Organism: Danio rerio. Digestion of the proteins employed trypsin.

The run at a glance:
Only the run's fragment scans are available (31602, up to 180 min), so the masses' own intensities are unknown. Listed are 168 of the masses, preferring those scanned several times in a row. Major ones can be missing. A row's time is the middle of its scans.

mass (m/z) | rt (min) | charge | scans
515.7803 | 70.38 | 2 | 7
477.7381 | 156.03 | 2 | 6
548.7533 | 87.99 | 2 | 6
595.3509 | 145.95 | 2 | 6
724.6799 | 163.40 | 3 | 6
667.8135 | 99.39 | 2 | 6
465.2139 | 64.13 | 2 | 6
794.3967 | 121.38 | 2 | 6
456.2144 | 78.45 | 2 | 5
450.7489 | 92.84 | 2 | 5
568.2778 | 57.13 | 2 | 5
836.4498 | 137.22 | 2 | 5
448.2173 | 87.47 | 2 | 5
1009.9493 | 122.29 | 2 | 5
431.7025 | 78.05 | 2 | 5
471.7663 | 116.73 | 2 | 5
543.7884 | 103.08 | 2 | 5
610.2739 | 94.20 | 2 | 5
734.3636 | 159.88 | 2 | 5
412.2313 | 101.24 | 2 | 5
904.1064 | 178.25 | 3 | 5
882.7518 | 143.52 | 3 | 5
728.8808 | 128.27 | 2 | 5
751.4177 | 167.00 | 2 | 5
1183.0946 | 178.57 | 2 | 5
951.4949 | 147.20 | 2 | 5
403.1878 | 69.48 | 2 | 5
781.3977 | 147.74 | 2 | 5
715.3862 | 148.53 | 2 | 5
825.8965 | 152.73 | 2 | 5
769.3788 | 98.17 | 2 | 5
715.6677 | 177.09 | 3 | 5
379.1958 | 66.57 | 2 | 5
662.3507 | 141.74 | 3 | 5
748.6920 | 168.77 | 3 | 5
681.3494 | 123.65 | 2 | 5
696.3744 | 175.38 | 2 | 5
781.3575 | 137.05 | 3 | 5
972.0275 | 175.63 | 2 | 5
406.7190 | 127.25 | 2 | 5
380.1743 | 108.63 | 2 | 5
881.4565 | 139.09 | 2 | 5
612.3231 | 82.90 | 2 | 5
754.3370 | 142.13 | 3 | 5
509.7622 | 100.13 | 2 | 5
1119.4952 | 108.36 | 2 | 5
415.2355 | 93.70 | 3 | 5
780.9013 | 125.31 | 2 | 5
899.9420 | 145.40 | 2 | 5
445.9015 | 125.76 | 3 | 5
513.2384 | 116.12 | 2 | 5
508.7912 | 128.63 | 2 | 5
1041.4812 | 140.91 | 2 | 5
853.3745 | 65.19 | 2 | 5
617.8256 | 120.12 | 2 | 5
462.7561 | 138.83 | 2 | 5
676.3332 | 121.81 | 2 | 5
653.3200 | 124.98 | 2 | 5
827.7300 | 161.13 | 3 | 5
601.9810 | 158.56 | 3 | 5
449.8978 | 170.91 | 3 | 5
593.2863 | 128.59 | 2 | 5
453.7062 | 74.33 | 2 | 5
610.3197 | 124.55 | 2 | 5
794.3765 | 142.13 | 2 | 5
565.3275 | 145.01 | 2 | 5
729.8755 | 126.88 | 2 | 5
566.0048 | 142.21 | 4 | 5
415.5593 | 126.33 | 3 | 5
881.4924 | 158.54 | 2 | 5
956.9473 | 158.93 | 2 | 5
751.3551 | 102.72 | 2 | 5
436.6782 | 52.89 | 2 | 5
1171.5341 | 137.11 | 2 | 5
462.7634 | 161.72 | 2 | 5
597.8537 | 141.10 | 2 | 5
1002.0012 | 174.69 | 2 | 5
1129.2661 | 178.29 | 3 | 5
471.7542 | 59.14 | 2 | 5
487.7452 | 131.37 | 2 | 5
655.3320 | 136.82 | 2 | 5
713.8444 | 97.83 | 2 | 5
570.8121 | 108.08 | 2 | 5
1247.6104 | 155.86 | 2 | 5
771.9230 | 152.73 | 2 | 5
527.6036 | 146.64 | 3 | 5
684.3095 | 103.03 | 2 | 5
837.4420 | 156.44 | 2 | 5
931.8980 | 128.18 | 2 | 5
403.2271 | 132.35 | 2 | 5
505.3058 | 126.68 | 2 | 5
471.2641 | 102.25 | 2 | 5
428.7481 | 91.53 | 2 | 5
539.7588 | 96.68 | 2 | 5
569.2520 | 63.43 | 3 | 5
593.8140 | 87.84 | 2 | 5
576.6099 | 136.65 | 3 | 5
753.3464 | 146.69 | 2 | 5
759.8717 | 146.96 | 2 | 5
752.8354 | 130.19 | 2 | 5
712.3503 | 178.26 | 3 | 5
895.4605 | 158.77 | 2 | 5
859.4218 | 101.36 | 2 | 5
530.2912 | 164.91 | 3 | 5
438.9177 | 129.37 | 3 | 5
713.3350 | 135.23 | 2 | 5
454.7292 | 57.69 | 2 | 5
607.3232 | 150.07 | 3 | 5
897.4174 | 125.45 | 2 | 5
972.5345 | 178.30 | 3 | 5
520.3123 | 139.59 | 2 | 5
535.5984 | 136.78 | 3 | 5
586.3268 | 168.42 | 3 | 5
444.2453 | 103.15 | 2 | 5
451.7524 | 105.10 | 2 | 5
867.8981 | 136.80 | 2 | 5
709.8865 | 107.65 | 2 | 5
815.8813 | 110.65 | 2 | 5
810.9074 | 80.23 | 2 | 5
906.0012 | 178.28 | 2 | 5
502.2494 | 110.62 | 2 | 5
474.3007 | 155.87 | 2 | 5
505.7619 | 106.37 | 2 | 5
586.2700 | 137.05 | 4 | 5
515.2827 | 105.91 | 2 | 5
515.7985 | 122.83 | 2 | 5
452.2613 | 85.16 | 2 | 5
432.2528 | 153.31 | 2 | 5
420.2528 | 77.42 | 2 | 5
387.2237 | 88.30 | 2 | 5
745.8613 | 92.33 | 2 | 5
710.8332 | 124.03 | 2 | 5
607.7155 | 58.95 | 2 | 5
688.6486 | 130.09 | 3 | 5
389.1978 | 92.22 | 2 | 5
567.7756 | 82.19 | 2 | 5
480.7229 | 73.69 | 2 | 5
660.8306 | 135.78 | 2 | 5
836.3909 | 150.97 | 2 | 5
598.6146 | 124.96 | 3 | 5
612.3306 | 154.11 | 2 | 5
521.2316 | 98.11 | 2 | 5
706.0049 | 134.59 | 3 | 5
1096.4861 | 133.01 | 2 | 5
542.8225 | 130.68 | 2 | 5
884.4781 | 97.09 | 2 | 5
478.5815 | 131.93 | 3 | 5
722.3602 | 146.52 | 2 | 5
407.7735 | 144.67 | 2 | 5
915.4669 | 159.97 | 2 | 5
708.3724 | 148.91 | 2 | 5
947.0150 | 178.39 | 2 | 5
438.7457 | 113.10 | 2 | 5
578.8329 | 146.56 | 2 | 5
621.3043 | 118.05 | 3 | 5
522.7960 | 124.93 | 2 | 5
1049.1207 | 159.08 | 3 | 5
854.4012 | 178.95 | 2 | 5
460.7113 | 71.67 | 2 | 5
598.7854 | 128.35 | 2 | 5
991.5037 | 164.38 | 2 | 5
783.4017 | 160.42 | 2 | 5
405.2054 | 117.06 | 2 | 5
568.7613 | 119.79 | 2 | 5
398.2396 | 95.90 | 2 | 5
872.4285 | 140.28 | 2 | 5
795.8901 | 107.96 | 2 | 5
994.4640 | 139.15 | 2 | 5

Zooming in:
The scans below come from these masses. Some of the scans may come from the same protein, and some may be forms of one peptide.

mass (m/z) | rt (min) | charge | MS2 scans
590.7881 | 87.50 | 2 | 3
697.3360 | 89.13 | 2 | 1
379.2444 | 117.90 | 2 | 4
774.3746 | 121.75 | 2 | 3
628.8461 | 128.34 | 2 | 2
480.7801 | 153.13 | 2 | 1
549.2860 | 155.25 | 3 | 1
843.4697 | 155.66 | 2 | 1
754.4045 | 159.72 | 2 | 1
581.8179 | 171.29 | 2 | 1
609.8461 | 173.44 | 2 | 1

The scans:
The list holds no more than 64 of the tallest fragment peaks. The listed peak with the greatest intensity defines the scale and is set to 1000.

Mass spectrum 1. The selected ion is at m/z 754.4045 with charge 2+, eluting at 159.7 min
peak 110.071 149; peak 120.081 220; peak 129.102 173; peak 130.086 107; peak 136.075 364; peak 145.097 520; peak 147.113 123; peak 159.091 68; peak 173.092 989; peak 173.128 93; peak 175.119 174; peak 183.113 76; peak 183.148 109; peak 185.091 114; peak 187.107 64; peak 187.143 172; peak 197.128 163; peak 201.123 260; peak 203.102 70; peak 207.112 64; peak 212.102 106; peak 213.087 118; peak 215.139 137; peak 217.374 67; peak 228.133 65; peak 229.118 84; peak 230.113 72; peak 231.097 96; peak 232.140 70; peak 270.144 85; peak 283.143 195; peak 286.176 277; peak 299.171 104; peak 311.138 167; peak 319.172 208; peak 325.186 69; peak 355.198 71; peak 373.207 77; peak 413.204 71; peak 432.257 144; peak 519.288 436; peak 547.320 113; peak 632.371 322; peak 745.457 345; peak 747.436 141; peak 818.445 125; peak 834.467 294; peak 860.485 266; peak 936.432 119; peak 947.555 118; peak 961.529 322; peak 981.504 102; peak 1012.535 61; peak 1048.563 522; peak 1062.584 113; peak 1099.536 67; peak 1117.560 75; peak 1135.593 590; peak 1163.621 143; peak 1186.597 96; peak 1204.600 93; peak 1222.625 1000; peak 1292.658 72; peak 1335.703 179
Fragment matches: 145.097 [a2]; 173.092 [b2]; 173.128 [internal LS-CO]; 175.119 [y1]; 183.113 [internal LS-H2O]; 201.123 [internal LS]; 229.118 [internal DL]; 232.140 [y2]; 286.176 [b3]; 319.172 [y3]; 355.198 [b4-H2O]; 373.207 [b4]; 432.257 [y4]; 519.288 [y5]; 632.371 [y6]; 745.457 [y7]; 860.485 [y8]; 961.529 [y9]; 1048.563 [y10]; 1135.593 [y11]; 1222.625 [y12]; 1335.703 [y13]
Call: TALSSSTDLLSLSGR
Chance of being right: 99%

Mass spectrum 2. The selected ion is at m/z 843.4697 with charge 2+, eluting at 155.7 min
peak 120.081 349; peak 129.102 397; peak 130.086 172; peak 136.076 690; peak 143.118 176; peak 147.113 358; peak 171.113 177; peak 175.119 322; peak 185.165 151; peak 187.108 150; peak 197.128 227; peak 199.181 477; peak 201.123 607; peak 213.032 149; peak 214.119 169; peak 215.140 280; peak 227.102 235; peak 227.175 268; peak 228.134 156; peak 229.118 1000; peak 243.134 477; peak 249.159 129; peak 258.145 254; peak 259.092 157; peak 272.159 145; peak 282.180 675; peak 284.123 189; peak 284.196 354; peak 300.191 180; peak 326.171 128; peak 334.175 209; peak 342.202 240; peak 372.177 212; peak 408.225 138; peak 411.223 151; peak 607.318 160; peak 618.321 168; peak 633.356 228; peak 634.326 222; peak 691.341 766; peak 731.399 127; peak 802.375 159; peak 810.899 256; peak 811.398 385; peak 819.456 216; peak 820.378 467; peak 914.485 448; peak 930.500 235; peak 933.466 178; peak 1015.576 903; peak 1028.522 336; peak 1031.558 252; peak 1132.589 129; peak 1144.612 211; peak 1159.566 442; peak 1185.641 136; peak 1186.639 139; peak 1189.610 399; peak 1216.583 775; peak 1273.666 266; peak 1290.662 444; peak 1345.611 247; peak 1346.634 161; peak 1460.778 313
Fragment matches: 129.102 [y1-H2O]; 130.086 [y1-NH3]; 147.113 [y1]; 201.123 [b2]; 258.145 [y2-NH3]; 272.159 [internal TAV]; 282.180 [b3-H2O]; 300.191 [b3]; 326.171 [internal EPV]; 342.202 [internal VLE]; 372.177 [internal LEE]; 633.356 [y6]; 819.456 [y8]; 1015.576 [y10]; 1144.612 [y11]; 1273.666 [y12]
Call: LSVLEEPVSVSTAVQK
Chance of being right: 99%

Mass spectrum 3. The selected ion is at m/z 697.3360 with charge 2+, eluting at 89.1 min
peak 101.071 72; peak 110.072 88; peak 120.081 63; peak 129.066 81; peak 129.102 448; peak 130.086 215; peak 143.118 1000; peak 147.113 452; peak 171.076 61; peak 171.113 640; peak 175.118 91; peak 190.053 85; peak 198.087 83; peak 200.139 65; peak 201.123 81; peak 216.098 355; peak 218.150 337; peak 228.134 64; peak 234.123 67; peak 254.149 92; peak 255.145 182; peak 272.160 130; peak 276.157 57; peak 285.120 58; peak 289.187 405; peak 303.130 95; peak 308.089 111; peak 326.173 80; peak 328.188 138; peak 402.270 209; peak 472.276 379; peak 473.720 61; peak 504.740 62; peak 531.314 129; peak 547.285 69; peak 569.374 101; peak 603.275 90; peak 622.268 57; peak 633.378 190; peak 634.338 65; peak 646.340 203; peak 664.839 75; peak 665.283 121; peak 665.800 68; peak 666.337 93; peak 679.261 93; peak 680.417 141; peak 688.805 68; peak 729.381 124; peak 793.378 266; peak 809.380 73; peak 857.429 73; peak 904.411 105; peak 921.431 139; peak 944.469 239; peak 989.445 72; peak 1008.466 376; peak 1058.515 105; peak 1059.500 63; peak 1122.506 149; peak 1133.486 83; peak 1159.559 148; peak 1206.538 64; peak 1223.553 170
Fragment matches: 101.071 [imm. Q]; 129.102 [y1-H2O]; 130.086 [y1-NH3]; 143.118 [a2]; 147.113 [y1]; 171.113 [b2]; 198.087 [internal TN-H2O]; 200.139 [y2-H2O]; 201.123 [y2-NH3]; 216.098 [internal TN]; 218.150 [y2]; 254.149 [b3-H2O]; 272.160 [b3]; 285.120 [internal TNS-H2O]; 289.187 [y3]; 303.130 [internal TNS]; 402.270 [y4]; 504.740 [y9^2]; 531.314 [y5]; 603.275 [y11-H2O^2]; 646.340 [y6]; 729.381 [y7-CH4SO]; 793.378 [y7]; 904.411 [y8-NH3]; 921.431 [y8]; 944.469 [y9-CH4SO]; 1008.466 [y9]; 1058.515 [y10-CH4SO]; 1122.506 [y10]; 1159.559 [y11-CH4SO]; 1206.538 [y11-NH3]; 1223.553 [y11]
Call: AVTNSQM(+15.99)DEIAAK
Chance of being right: 99%

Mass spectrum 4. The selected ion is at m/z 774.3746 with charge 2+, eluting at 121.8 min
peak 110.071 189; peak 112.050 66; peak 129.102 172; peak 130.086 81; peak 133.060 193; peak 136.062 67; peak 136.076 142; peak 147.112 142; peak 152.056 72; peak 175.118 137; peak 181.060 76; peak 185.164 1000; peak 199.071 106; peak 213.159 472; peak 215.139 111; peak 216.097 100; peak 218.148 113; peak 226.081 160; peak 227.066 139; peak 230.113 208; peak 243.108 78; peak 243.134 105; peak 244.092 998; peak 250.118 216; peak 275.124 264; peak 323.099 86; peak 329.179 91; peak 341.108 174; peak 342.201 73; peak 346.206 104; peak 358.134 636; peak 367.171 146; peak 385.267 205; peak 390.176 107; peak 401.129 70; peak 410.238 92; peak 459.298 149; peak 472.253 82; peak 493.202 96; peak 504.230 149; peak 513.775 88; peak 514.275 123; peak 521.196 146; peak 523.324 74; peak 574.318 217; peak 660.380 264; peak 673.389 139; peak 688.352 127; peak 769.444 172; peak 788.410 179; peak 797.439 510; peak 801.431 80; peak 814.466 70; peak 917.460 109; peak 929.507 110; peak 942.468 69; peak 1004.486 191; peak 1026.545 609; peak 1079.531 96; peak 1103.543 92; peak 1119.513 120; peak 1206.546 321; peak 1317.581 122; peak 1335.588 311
Fragment matches: 129.102 [y1-H2O]; 130.086 [y1-NH3]; 147.112 [y1]; 185.164 [a2]; 213.159 [b2]; 218.148 [y2]; 329.179 [y3-NH3]; 342.201 [b3]; 346.206 [y3]; 574.318 [y5]; 673.389 [y6]; 788.410 [y7]; 917.460 [y8]; 1004.486 [y9]; 1119.513 [y10]; 1206.546 [y11]; 1317.581 [y12-H2O]; 1335.588 [y12]
Call: VIESDSEDVDLQAK
Chance of being right: 99%

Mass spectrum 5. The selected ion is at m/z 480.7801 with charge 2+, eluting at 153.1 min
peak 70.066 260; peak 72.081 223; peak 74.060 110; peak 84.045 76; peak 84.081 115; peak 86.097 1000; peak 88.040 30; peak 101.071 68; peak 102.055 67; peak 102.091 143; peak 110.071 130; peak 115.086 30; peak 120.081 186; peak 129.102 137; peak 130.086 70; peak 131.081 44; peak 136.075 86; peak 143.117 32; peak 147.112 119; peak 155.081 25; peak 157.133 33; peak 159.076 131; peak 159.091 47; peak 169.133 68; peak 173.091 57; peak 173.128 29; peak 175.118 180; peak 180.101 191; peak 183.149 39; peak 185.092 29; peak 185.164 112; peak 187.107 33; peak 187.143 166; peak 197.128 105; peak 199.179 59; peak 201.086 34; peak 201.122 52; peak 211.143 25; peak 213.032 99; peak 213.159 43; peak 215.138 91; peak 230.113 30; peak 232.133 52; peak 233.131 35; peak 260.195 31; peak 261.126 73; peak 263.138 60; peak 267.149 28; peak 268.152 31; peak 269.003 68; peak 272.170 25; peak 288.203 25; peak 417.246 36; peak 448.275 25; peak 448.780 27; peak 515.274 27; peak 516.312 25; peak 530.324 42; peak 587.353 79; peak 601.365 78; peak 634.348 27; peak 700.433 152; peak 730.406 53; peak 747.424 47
Fragment matches: 86.097 [imm. L/I]; 88.040 [imm. D]; 175.118 [y1]; 197.128 [b2-CH4SO]; 233.131 [a2]; 261.126 [b2]; 448.780 [precursor-CH4SO^2]; 516.312 [y4]; 587.353 [y5]; 700.433 [y6]
Call: IM(+15.99)IALLDR
Chance of being right: 99%

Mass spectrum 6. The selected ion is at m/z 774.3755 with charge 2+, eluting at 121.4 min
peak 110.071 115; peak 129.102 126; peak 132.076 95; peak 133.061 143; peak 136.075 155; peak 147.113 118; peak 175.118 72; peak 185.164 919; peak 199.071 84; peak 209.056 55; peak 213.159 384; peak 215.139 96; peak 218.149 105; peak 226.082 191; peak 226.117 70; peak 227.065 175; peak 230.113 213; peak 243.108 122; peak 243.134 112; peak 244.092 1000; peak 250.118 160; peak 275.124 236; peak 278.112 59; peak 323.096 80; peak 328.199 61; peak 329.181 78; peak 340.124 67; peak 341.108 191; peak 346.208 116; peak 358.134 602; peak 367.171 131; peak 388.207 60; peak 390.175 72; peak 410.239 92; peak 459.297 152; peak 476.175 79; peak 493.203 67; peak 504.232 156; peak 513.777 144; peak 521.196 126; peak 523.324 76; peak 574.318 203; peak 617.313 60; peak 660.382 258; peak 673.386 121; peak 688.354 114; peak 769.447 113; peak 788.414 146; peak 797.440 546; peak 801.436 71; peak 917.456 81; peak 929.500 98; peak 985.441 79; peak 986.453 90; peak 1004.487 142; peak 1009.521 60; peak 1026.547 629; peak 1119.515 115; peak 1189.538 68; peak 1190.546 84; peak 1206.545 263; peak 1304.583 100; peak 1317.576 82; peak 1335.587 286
Same precursor as scan 4 and at about the same time. The peaks in common include that scan's y5, y6, y7, y8, y9, y10, y11 and y12.
Fragment matches: 129.102 [y1-H2O]; 147.113 [y1]; 185.164 [a2]; 213.159 [b2]; 218.149 [y2]; 328.199 [y3-H2O]; 329.181 [y3-NH3]; 346.208 [y3]; 574.318 [y5]; 673.386 [y6]; 788.414 [y7]; 917.456 [y8]; 1004.487 [y9]; 1119.515 [y10]; 1206.545 [y11]; 1317.576 [y12-H2O]; 1335.587 [y12]
Call: VIESDSEDVDLQAK
Chance of being right: 99%

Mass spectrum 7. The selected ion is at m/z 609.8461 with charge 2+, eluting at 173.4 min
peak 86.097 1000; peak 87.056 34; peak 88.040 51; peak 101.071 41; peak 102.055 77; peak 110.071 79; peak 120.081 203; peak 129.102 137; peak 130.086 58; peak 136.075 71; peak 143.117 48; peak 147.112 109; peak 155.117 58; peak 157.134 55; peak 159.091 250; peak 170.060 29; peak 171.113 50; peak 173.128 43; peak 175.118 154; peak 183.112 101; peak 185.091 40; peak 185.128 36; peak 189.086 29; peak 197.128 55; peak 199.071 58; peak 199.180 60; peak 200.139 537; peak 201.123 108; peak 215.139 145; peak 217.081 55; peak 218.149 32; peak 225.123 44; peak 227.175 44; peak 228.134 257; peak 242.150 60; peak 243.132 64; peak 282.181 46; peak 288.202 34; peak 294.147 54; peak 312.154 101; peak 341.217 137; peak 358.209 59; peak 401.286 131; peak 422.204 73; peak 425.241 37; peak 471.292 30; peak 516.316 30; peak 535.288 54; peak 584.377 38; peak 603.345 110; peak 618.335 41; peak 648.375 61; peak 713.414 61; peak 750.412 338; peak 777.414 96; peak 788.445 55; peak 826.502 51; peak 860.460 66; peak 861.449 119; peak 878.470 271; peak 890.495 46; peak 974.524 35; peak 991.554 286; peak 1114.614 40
Fragment matches: 86.097 [imm. L/I]; 87.056 [a1]; 88.040 [imm. D]; 101.071 [imm. Q]; 120.081 [imm. F]; 175.118 [y1]; 199.180 [internal LL-CO]; 200.139 [a2]; 227.175 [internal LL]; 228.134 [b2]; 242.150 [internal LQ]; 288.202 [y2]; 341.217 [b3]; 401.286 [y3]; 516.316 [y4]; 603.345 [y5]; 750.412 [y6]; 860.460 [y7-H2O]; 861.449 [y7-NH3]; 878.470 [y7]; 974.524 [y8-NH3]; 991.554 [y8]
Call: NLLQFSDLLR
Chance of being right: 99%

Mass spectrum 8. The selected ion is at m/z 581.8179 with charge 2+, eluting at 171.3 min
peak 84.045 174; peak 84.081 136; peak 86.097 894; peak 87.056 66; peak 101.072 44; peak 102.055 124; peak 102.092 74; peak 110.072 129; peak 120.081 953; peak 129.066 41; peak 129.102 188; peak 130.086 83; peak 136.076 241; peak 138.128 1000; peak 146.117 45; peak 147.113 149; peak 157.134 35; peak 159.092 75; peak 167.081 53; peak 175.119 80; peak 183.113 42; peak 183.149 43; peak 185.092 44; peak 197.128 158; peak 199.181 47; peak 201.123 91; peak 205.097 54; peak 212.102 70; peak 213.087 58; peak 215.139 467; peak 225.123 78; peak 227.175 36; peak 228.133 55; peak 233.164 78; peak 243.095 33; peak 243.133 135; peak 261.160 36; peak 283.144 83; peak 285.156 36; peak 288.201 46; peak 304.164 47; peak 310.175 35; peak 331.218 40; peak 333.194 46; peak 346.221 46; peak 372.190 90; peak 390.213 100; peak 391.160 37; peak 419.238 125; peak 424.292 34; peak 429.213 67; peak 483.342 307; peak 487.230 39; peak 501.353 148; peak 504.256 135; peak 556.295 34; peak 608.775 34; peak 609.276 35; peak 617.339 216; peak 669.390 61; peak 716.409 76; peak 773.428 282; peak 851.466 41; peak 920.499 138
Fragment matches: 84.045 [imm. E-H2O]; 84.081 [imm. K-NH3]; 86.097 [imm. L/I]; 87.056 [imm. N]; 102.055 [a1]; 120.081 [imm. F]; 129.102 [y1-H2O]; 130.086 [y1-NH3]; 147.113 [y1]; 159.092 [imm. W]; 205.097 [internal FG]; 215.139 [a2]; 225.123 [b2-H2O]; 228.133 [internal LN]; 233.164 [internal LF-CO]; 243.133 [b2]; 261.160 [internal LF]; 285.156 [internal LNG]; 304.164 [internal FGV]; 333.194 [y2]; 372.190 [b3-H2O]; 390.213 [y3]; 429.213 [b4-H2O]; 487.230 [y4-NH3]; 504.256 [y4]; 617.339 [y5]; 716.409 [y6]; 920.499 [y8]
Call: ELFGVLNGWK
Chance of being right: 99%

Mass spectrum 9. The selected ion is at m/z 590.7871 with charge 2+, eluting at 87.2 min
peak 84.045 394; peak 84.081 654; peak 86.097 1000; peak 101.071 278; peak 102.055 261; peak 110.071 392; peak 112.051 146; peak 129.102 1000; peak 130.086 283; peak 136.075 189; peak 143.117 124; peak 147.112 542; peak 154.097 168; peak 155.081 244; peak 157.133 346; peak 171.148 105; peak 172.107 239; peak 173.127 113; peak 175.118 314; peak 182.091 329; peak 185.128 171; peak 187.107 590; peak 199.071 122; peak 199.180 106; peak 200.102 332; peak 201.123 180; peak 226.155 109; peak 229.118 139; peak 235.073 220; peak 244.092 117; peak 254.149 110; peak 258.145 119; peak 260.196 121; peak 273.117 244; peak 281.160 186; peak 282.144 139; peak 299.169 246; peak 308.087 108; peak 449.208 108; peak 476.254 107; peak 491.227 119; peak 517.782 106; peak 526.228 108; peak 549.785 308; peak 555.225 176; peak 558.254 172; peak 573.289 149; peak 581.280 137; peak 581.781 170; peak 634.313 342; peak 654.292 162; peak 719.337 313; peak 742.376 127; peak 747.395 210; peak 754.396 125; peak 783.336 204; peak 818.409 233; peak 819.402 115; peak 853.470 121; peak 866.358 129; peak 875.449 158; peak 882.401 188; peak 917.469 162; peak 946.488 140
Fragment matches: 84.045 [imm. E-H2O]; 86.097 [imm. L/I]; 101.071 [imm. Q]; 102.055 [imm. E]; 175.118 [y1]; 235.073 [b2]; 581.781 [precursor-H2O^2]; 634.313 [y6]; 747.395 [y7]; 875.449 [y8]; 946.488 [y9]
Call: M(+15.99)SAQLSAAETR
Chance of being right: 80%

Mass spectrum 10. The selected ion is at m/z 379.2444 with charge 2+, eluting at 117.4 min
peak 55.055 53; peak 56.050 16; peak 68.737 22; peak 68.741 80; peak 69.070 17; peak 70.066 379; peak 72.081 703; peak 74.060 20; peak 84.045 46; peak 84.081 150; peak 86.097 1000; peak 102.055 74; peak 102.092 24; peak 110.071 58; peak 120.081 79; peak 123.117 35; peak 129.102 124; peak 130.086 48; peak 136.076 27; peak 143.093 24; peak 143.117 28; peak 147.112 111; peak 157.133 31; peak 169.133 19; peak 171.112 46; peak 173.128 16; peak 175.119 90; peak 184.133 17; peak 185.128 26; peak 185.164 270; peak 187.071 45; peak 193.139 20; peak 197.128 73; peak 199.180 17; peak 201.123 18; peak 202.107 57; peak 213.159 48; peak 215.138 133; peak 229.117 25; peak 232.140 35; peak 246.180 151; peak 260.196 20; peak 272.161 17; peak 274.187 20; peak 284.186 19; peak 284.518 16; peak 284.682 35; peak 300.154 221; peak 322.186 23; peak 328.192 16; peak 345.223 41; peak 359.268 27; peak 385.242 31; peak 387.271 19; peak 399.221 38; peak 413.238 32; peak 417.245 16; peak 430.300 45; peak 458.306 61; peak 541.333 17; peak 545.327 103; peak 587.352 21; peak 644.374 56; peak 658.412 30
Fragment matches: 72.081 [imm. V]; 84.081 [imm. K-NH3]; 86.097 [imm. L/I]; 129.102 [y1-H2O]; 130.086 [y1-NH3]; 147.112 [y1]; 157.133 [internal AI-CO]; 185.128 [internal AI]; 185.164 [a2]; 187.071 [internal DA]; 201.123 [internal LD-CO]; 213.159 [b2]; 229.117 [internal LD]; 246.180 [y2]; 300.154 [internal LDA]; 359.268 [y3]; 399.221 [b4]; 413.238 [internal LDAI]; 430.300 [y4]; 545.327 [y5]; 658.412 [y6]
Call: VLDAIVK
Chance of being right: 95%

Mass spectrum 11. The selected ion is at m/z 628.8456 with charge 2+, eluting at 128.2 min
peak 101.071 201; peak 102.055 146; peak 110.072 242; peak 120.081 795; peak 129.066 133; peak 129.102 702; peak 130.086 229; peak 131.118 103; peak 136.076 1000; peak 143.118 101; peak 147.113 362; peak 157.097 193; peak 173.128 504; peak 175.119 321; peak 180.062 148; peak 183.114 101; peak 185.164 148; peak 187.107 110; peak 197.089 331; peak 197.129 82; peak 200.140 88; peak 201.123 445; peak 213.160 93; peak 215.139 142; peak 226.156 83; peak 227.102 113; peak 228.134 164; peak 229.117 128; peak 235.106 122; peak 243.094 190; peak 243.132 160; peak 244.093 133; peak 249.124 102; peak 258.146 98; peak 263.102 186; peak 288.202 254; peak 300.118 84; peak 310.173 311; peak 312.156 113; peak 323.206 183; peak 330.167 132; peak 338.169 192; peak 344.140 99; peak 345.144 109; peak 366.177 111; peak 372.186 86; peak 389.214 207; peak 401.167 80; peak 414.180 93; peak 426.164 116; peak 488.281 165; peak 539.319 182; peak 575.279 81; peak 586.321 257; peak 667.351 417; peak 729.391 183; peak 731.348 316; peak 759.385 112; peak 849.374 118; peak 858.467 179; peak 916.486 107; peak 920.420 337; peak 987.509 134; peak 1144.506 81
Fragment matches: 101.071 [imm. Q]; 102.055 [imm. E]; 129.102 [a2]; 130.086 [y1-NH3]; 147.113 [y1]; 157.097 [b2]; 258.146 [y2-NH3]; 372.186 [y3-NH3]; 389.214 [y3]; 488.281 [y4]; 858.467 [y7]; 987.509 [y8]
Call: GVLEEQIVNQK
Chance of being right: 99%

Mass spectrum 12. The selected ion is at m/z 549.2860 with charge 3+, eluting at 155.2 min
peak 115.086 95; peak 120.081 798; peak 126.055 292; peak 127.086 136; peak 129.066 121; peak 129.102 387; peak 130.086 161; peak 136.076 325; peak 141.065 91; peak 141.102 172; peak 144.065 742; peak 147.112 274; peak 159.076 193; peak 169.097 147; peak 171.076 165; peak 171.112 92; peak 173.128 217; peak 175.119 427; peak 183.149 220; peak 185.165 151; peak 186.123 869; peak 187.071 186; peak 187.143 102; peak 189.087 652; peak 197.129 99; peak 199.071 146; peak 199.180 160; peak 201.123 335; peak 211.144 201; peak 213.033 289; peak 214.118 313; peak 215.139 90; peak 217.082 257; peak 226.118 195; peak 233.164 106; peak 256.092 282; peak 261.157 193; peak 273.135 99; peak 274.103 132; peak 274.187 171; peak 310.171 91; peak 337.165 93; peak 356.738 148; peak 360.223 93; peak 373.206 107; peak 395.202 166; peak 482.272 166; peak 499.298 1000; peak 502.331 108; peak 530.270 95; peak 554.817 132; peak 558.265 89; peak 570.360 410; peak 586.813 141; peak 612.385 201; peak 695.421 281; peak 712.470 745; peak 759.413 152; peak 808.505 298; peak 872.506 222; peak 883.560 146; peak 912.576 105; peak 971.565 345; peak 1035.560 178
Fragment matches: 136.076 [imm. Y]; 175.119 [y1]; 189.087 [a2]; 199.071 [b2-H2O]; 217.082 [b2]; 256.092 [b3-H2O]; 274.103 [b3]; 274.187 [y2]; 395.202 [internal GSIH]; 482.272 [y4-NH3]; 499.298 [y4]; 554.817 [y9-CH4SO^2]; 586.813 [y9^2]; 612.385 [y5]; 695.421 [y6-CH4SO]; 759.413 [y6]; 808.505 [y7-CH4SO]; 872.506 [y7]; 971.565 [y8-CH4SO]; 1035.560 [y8]
Call: DTGSIHYLM(+15.99)LPQVR
Chance of being right: 99%

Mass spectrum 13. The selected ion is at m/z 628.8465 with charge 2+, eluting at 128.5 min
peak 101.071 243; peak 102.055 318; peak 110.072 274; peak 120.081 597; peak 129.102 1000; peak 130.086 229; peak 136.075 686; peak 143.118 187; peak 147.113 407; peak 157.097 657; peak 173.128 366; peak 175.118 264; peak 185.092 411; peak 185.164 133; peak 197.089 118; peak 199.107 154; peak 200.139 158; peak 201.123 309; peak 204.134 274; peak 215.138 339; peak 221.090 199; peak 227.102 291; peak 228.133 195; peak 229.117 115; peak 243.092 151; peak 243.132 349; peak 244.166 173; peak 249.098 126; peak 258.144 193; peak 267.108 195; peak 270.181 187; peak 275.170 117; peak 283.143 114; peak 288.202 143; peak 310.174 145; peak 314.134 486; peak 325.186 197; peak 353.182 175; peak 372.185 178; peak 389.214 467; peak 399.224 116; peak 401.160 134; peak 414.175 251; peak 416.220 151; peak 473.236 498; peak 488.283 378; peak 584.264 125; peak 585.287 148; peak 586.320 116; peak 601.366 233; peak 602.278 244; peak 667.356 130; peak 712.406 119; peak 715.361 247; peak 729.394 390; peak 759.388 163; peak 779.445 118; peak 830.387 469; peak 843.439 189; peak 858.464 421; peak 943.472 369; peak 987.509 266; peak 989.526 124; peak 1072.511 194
The same precursor as scan 11 and at about the same time. Shared peaks include scan 11's b2, y1, y3, y4, y7 and y8.
Fragment matches: 101.071 [imm. Q]; 102.055 [imm. E]; 129.102 [a2]; 130.086 [y1-NH3]; 147.113 [y1]; 157.097 [b2]; 258.144 [y2-NH3]; 270.181 [b3]; 275.170 [y2]; 372.185 [y3-NH3]; 389.214 [y3]; 399.224 [b4]; 488.283 [y4]; 601.366 [y5]; 858.464 [y7]; 987.509 [y8]
Call: GVLEEQIVNQK
Chance of being right: 99%
Likely also present: SPEIDIEGPDGK, 2+, precursor 628.80. Ions: 185.092 [b2]; 204.134 [y2]; 314.134 [b3]; 473.236 [y5]; 602.278 [y6]; 715.361 [y7]; 830.387 [y8]; 943.472 [y9]; 1072.511 [y10]

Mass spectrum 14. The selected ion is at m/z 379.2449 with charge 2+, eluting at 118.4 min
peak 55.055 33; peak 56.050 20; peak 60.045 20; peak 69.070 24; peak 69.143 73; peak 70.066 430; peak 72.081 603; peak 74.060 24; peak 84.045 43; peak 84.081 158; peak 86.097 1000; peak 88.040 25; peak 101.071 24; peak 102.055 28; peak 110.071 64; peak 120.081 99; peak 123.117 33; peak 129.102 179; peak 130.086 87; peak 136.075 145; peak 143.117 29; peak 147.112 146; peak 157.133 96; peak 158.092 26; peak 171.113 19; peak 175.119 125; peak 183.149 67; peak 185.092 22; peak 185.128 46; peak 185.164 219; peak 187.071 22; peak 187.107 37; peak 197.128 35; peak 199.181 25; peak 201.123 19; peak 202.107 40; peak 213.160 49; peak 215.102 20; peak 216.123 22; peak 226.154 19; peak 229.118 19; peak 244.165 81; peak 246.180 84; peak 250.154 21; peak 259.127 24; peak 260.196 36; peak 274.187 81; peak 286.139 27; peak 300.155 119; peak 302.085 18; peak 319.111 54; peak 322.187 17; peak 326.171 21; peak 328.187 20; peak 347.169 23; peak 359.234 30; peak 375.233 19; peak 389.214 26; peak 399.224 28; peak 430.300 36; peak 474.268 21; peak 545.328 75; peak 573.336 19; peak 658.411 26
Same precursor as scan 10. Recurring here: scan 10's b2, b4, y1, y2, y4, y5 and y6.
Fragment matches: 72.081 [imm. V]; 84.081 [imm. K-NH3]; 86.097 [imm. L/I]; 88.040 [imm. D]; 129.102 [y1-H2O]; 130.086 [y1-NH3]; 147.112 [y1]; 157.133 [internal AI-CO]; 185.128 [internal AI]; 185.164 [a2]; 187.071 [internal DA]; 201.123 [internal LD-CO]; 213.160 [b2]; 229.118 [internal LD]; 246.180 [y2]; 300.155 [internal LDA]; 328.187 [b3]; 399.224 [b4]; 430.300 [y4]; 545.328 [y5]; 658.411 [y6]
Call: VLDAIVK
Chance of being right: 90%
Alternatives: IVDAVIK, probability 5%
Another sequence also explains some of the peaks.

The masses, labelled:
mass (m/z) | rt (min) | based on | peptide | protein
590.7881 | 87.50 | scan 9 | M(+15.99)SAQLSAAETR (uncertain) | cttnbp2, if the peptide is right
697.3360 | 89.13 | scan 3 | AVTNSQM(+15.99)DEIAAK | thoc1
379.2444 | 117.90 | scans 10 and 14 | VLDAIVK | gca
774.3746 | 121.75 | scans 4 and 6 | VIESDSEDVDLQAK | thoc1
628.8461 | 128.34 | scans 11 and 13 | GVLEEQIVNQK | thoc1
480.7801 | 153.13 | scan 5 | IM(+15.99)IALLDR | gca
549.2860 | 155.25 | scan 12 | DTGSIHYLM(+15.99)LPQVR | iars1
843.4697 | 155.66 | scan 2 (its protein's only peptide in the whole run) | LSVLEEPVSVSTAVQK | nif3l1 (rests on one peptide)
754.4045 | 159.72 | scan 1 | TALSSSTDLLSLSGR | iars1
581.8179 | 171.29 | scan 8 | ELFGVLNGWK | gca
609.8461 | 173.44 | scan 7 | NLLQFSDLLR | iars1

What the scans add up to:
- Scans 1, 7 and 12: 3 peptides of Isoleucine--tRNA ligase, cytoplasmic (iars1, A0A8N7UZX0). These scans cover residues 797-810, 1144-1158 and 1213-1222 of its 1271 residues.
- Scans 3, 4, 6, 11 and 13: 3 peptides of THO complex subunit 1 (thoc1, Q7SYB2). These scans cover residues 56-66, 571-583 and 604-617 of its 655 residues.
- Scans 5, 8, 10 and 14: 3 peptides of Uncharacterized protein LOC449543 (gca, Q63ZW0). These scans cover residues 84-91, 104-113 and 147-153 of its 205 residues.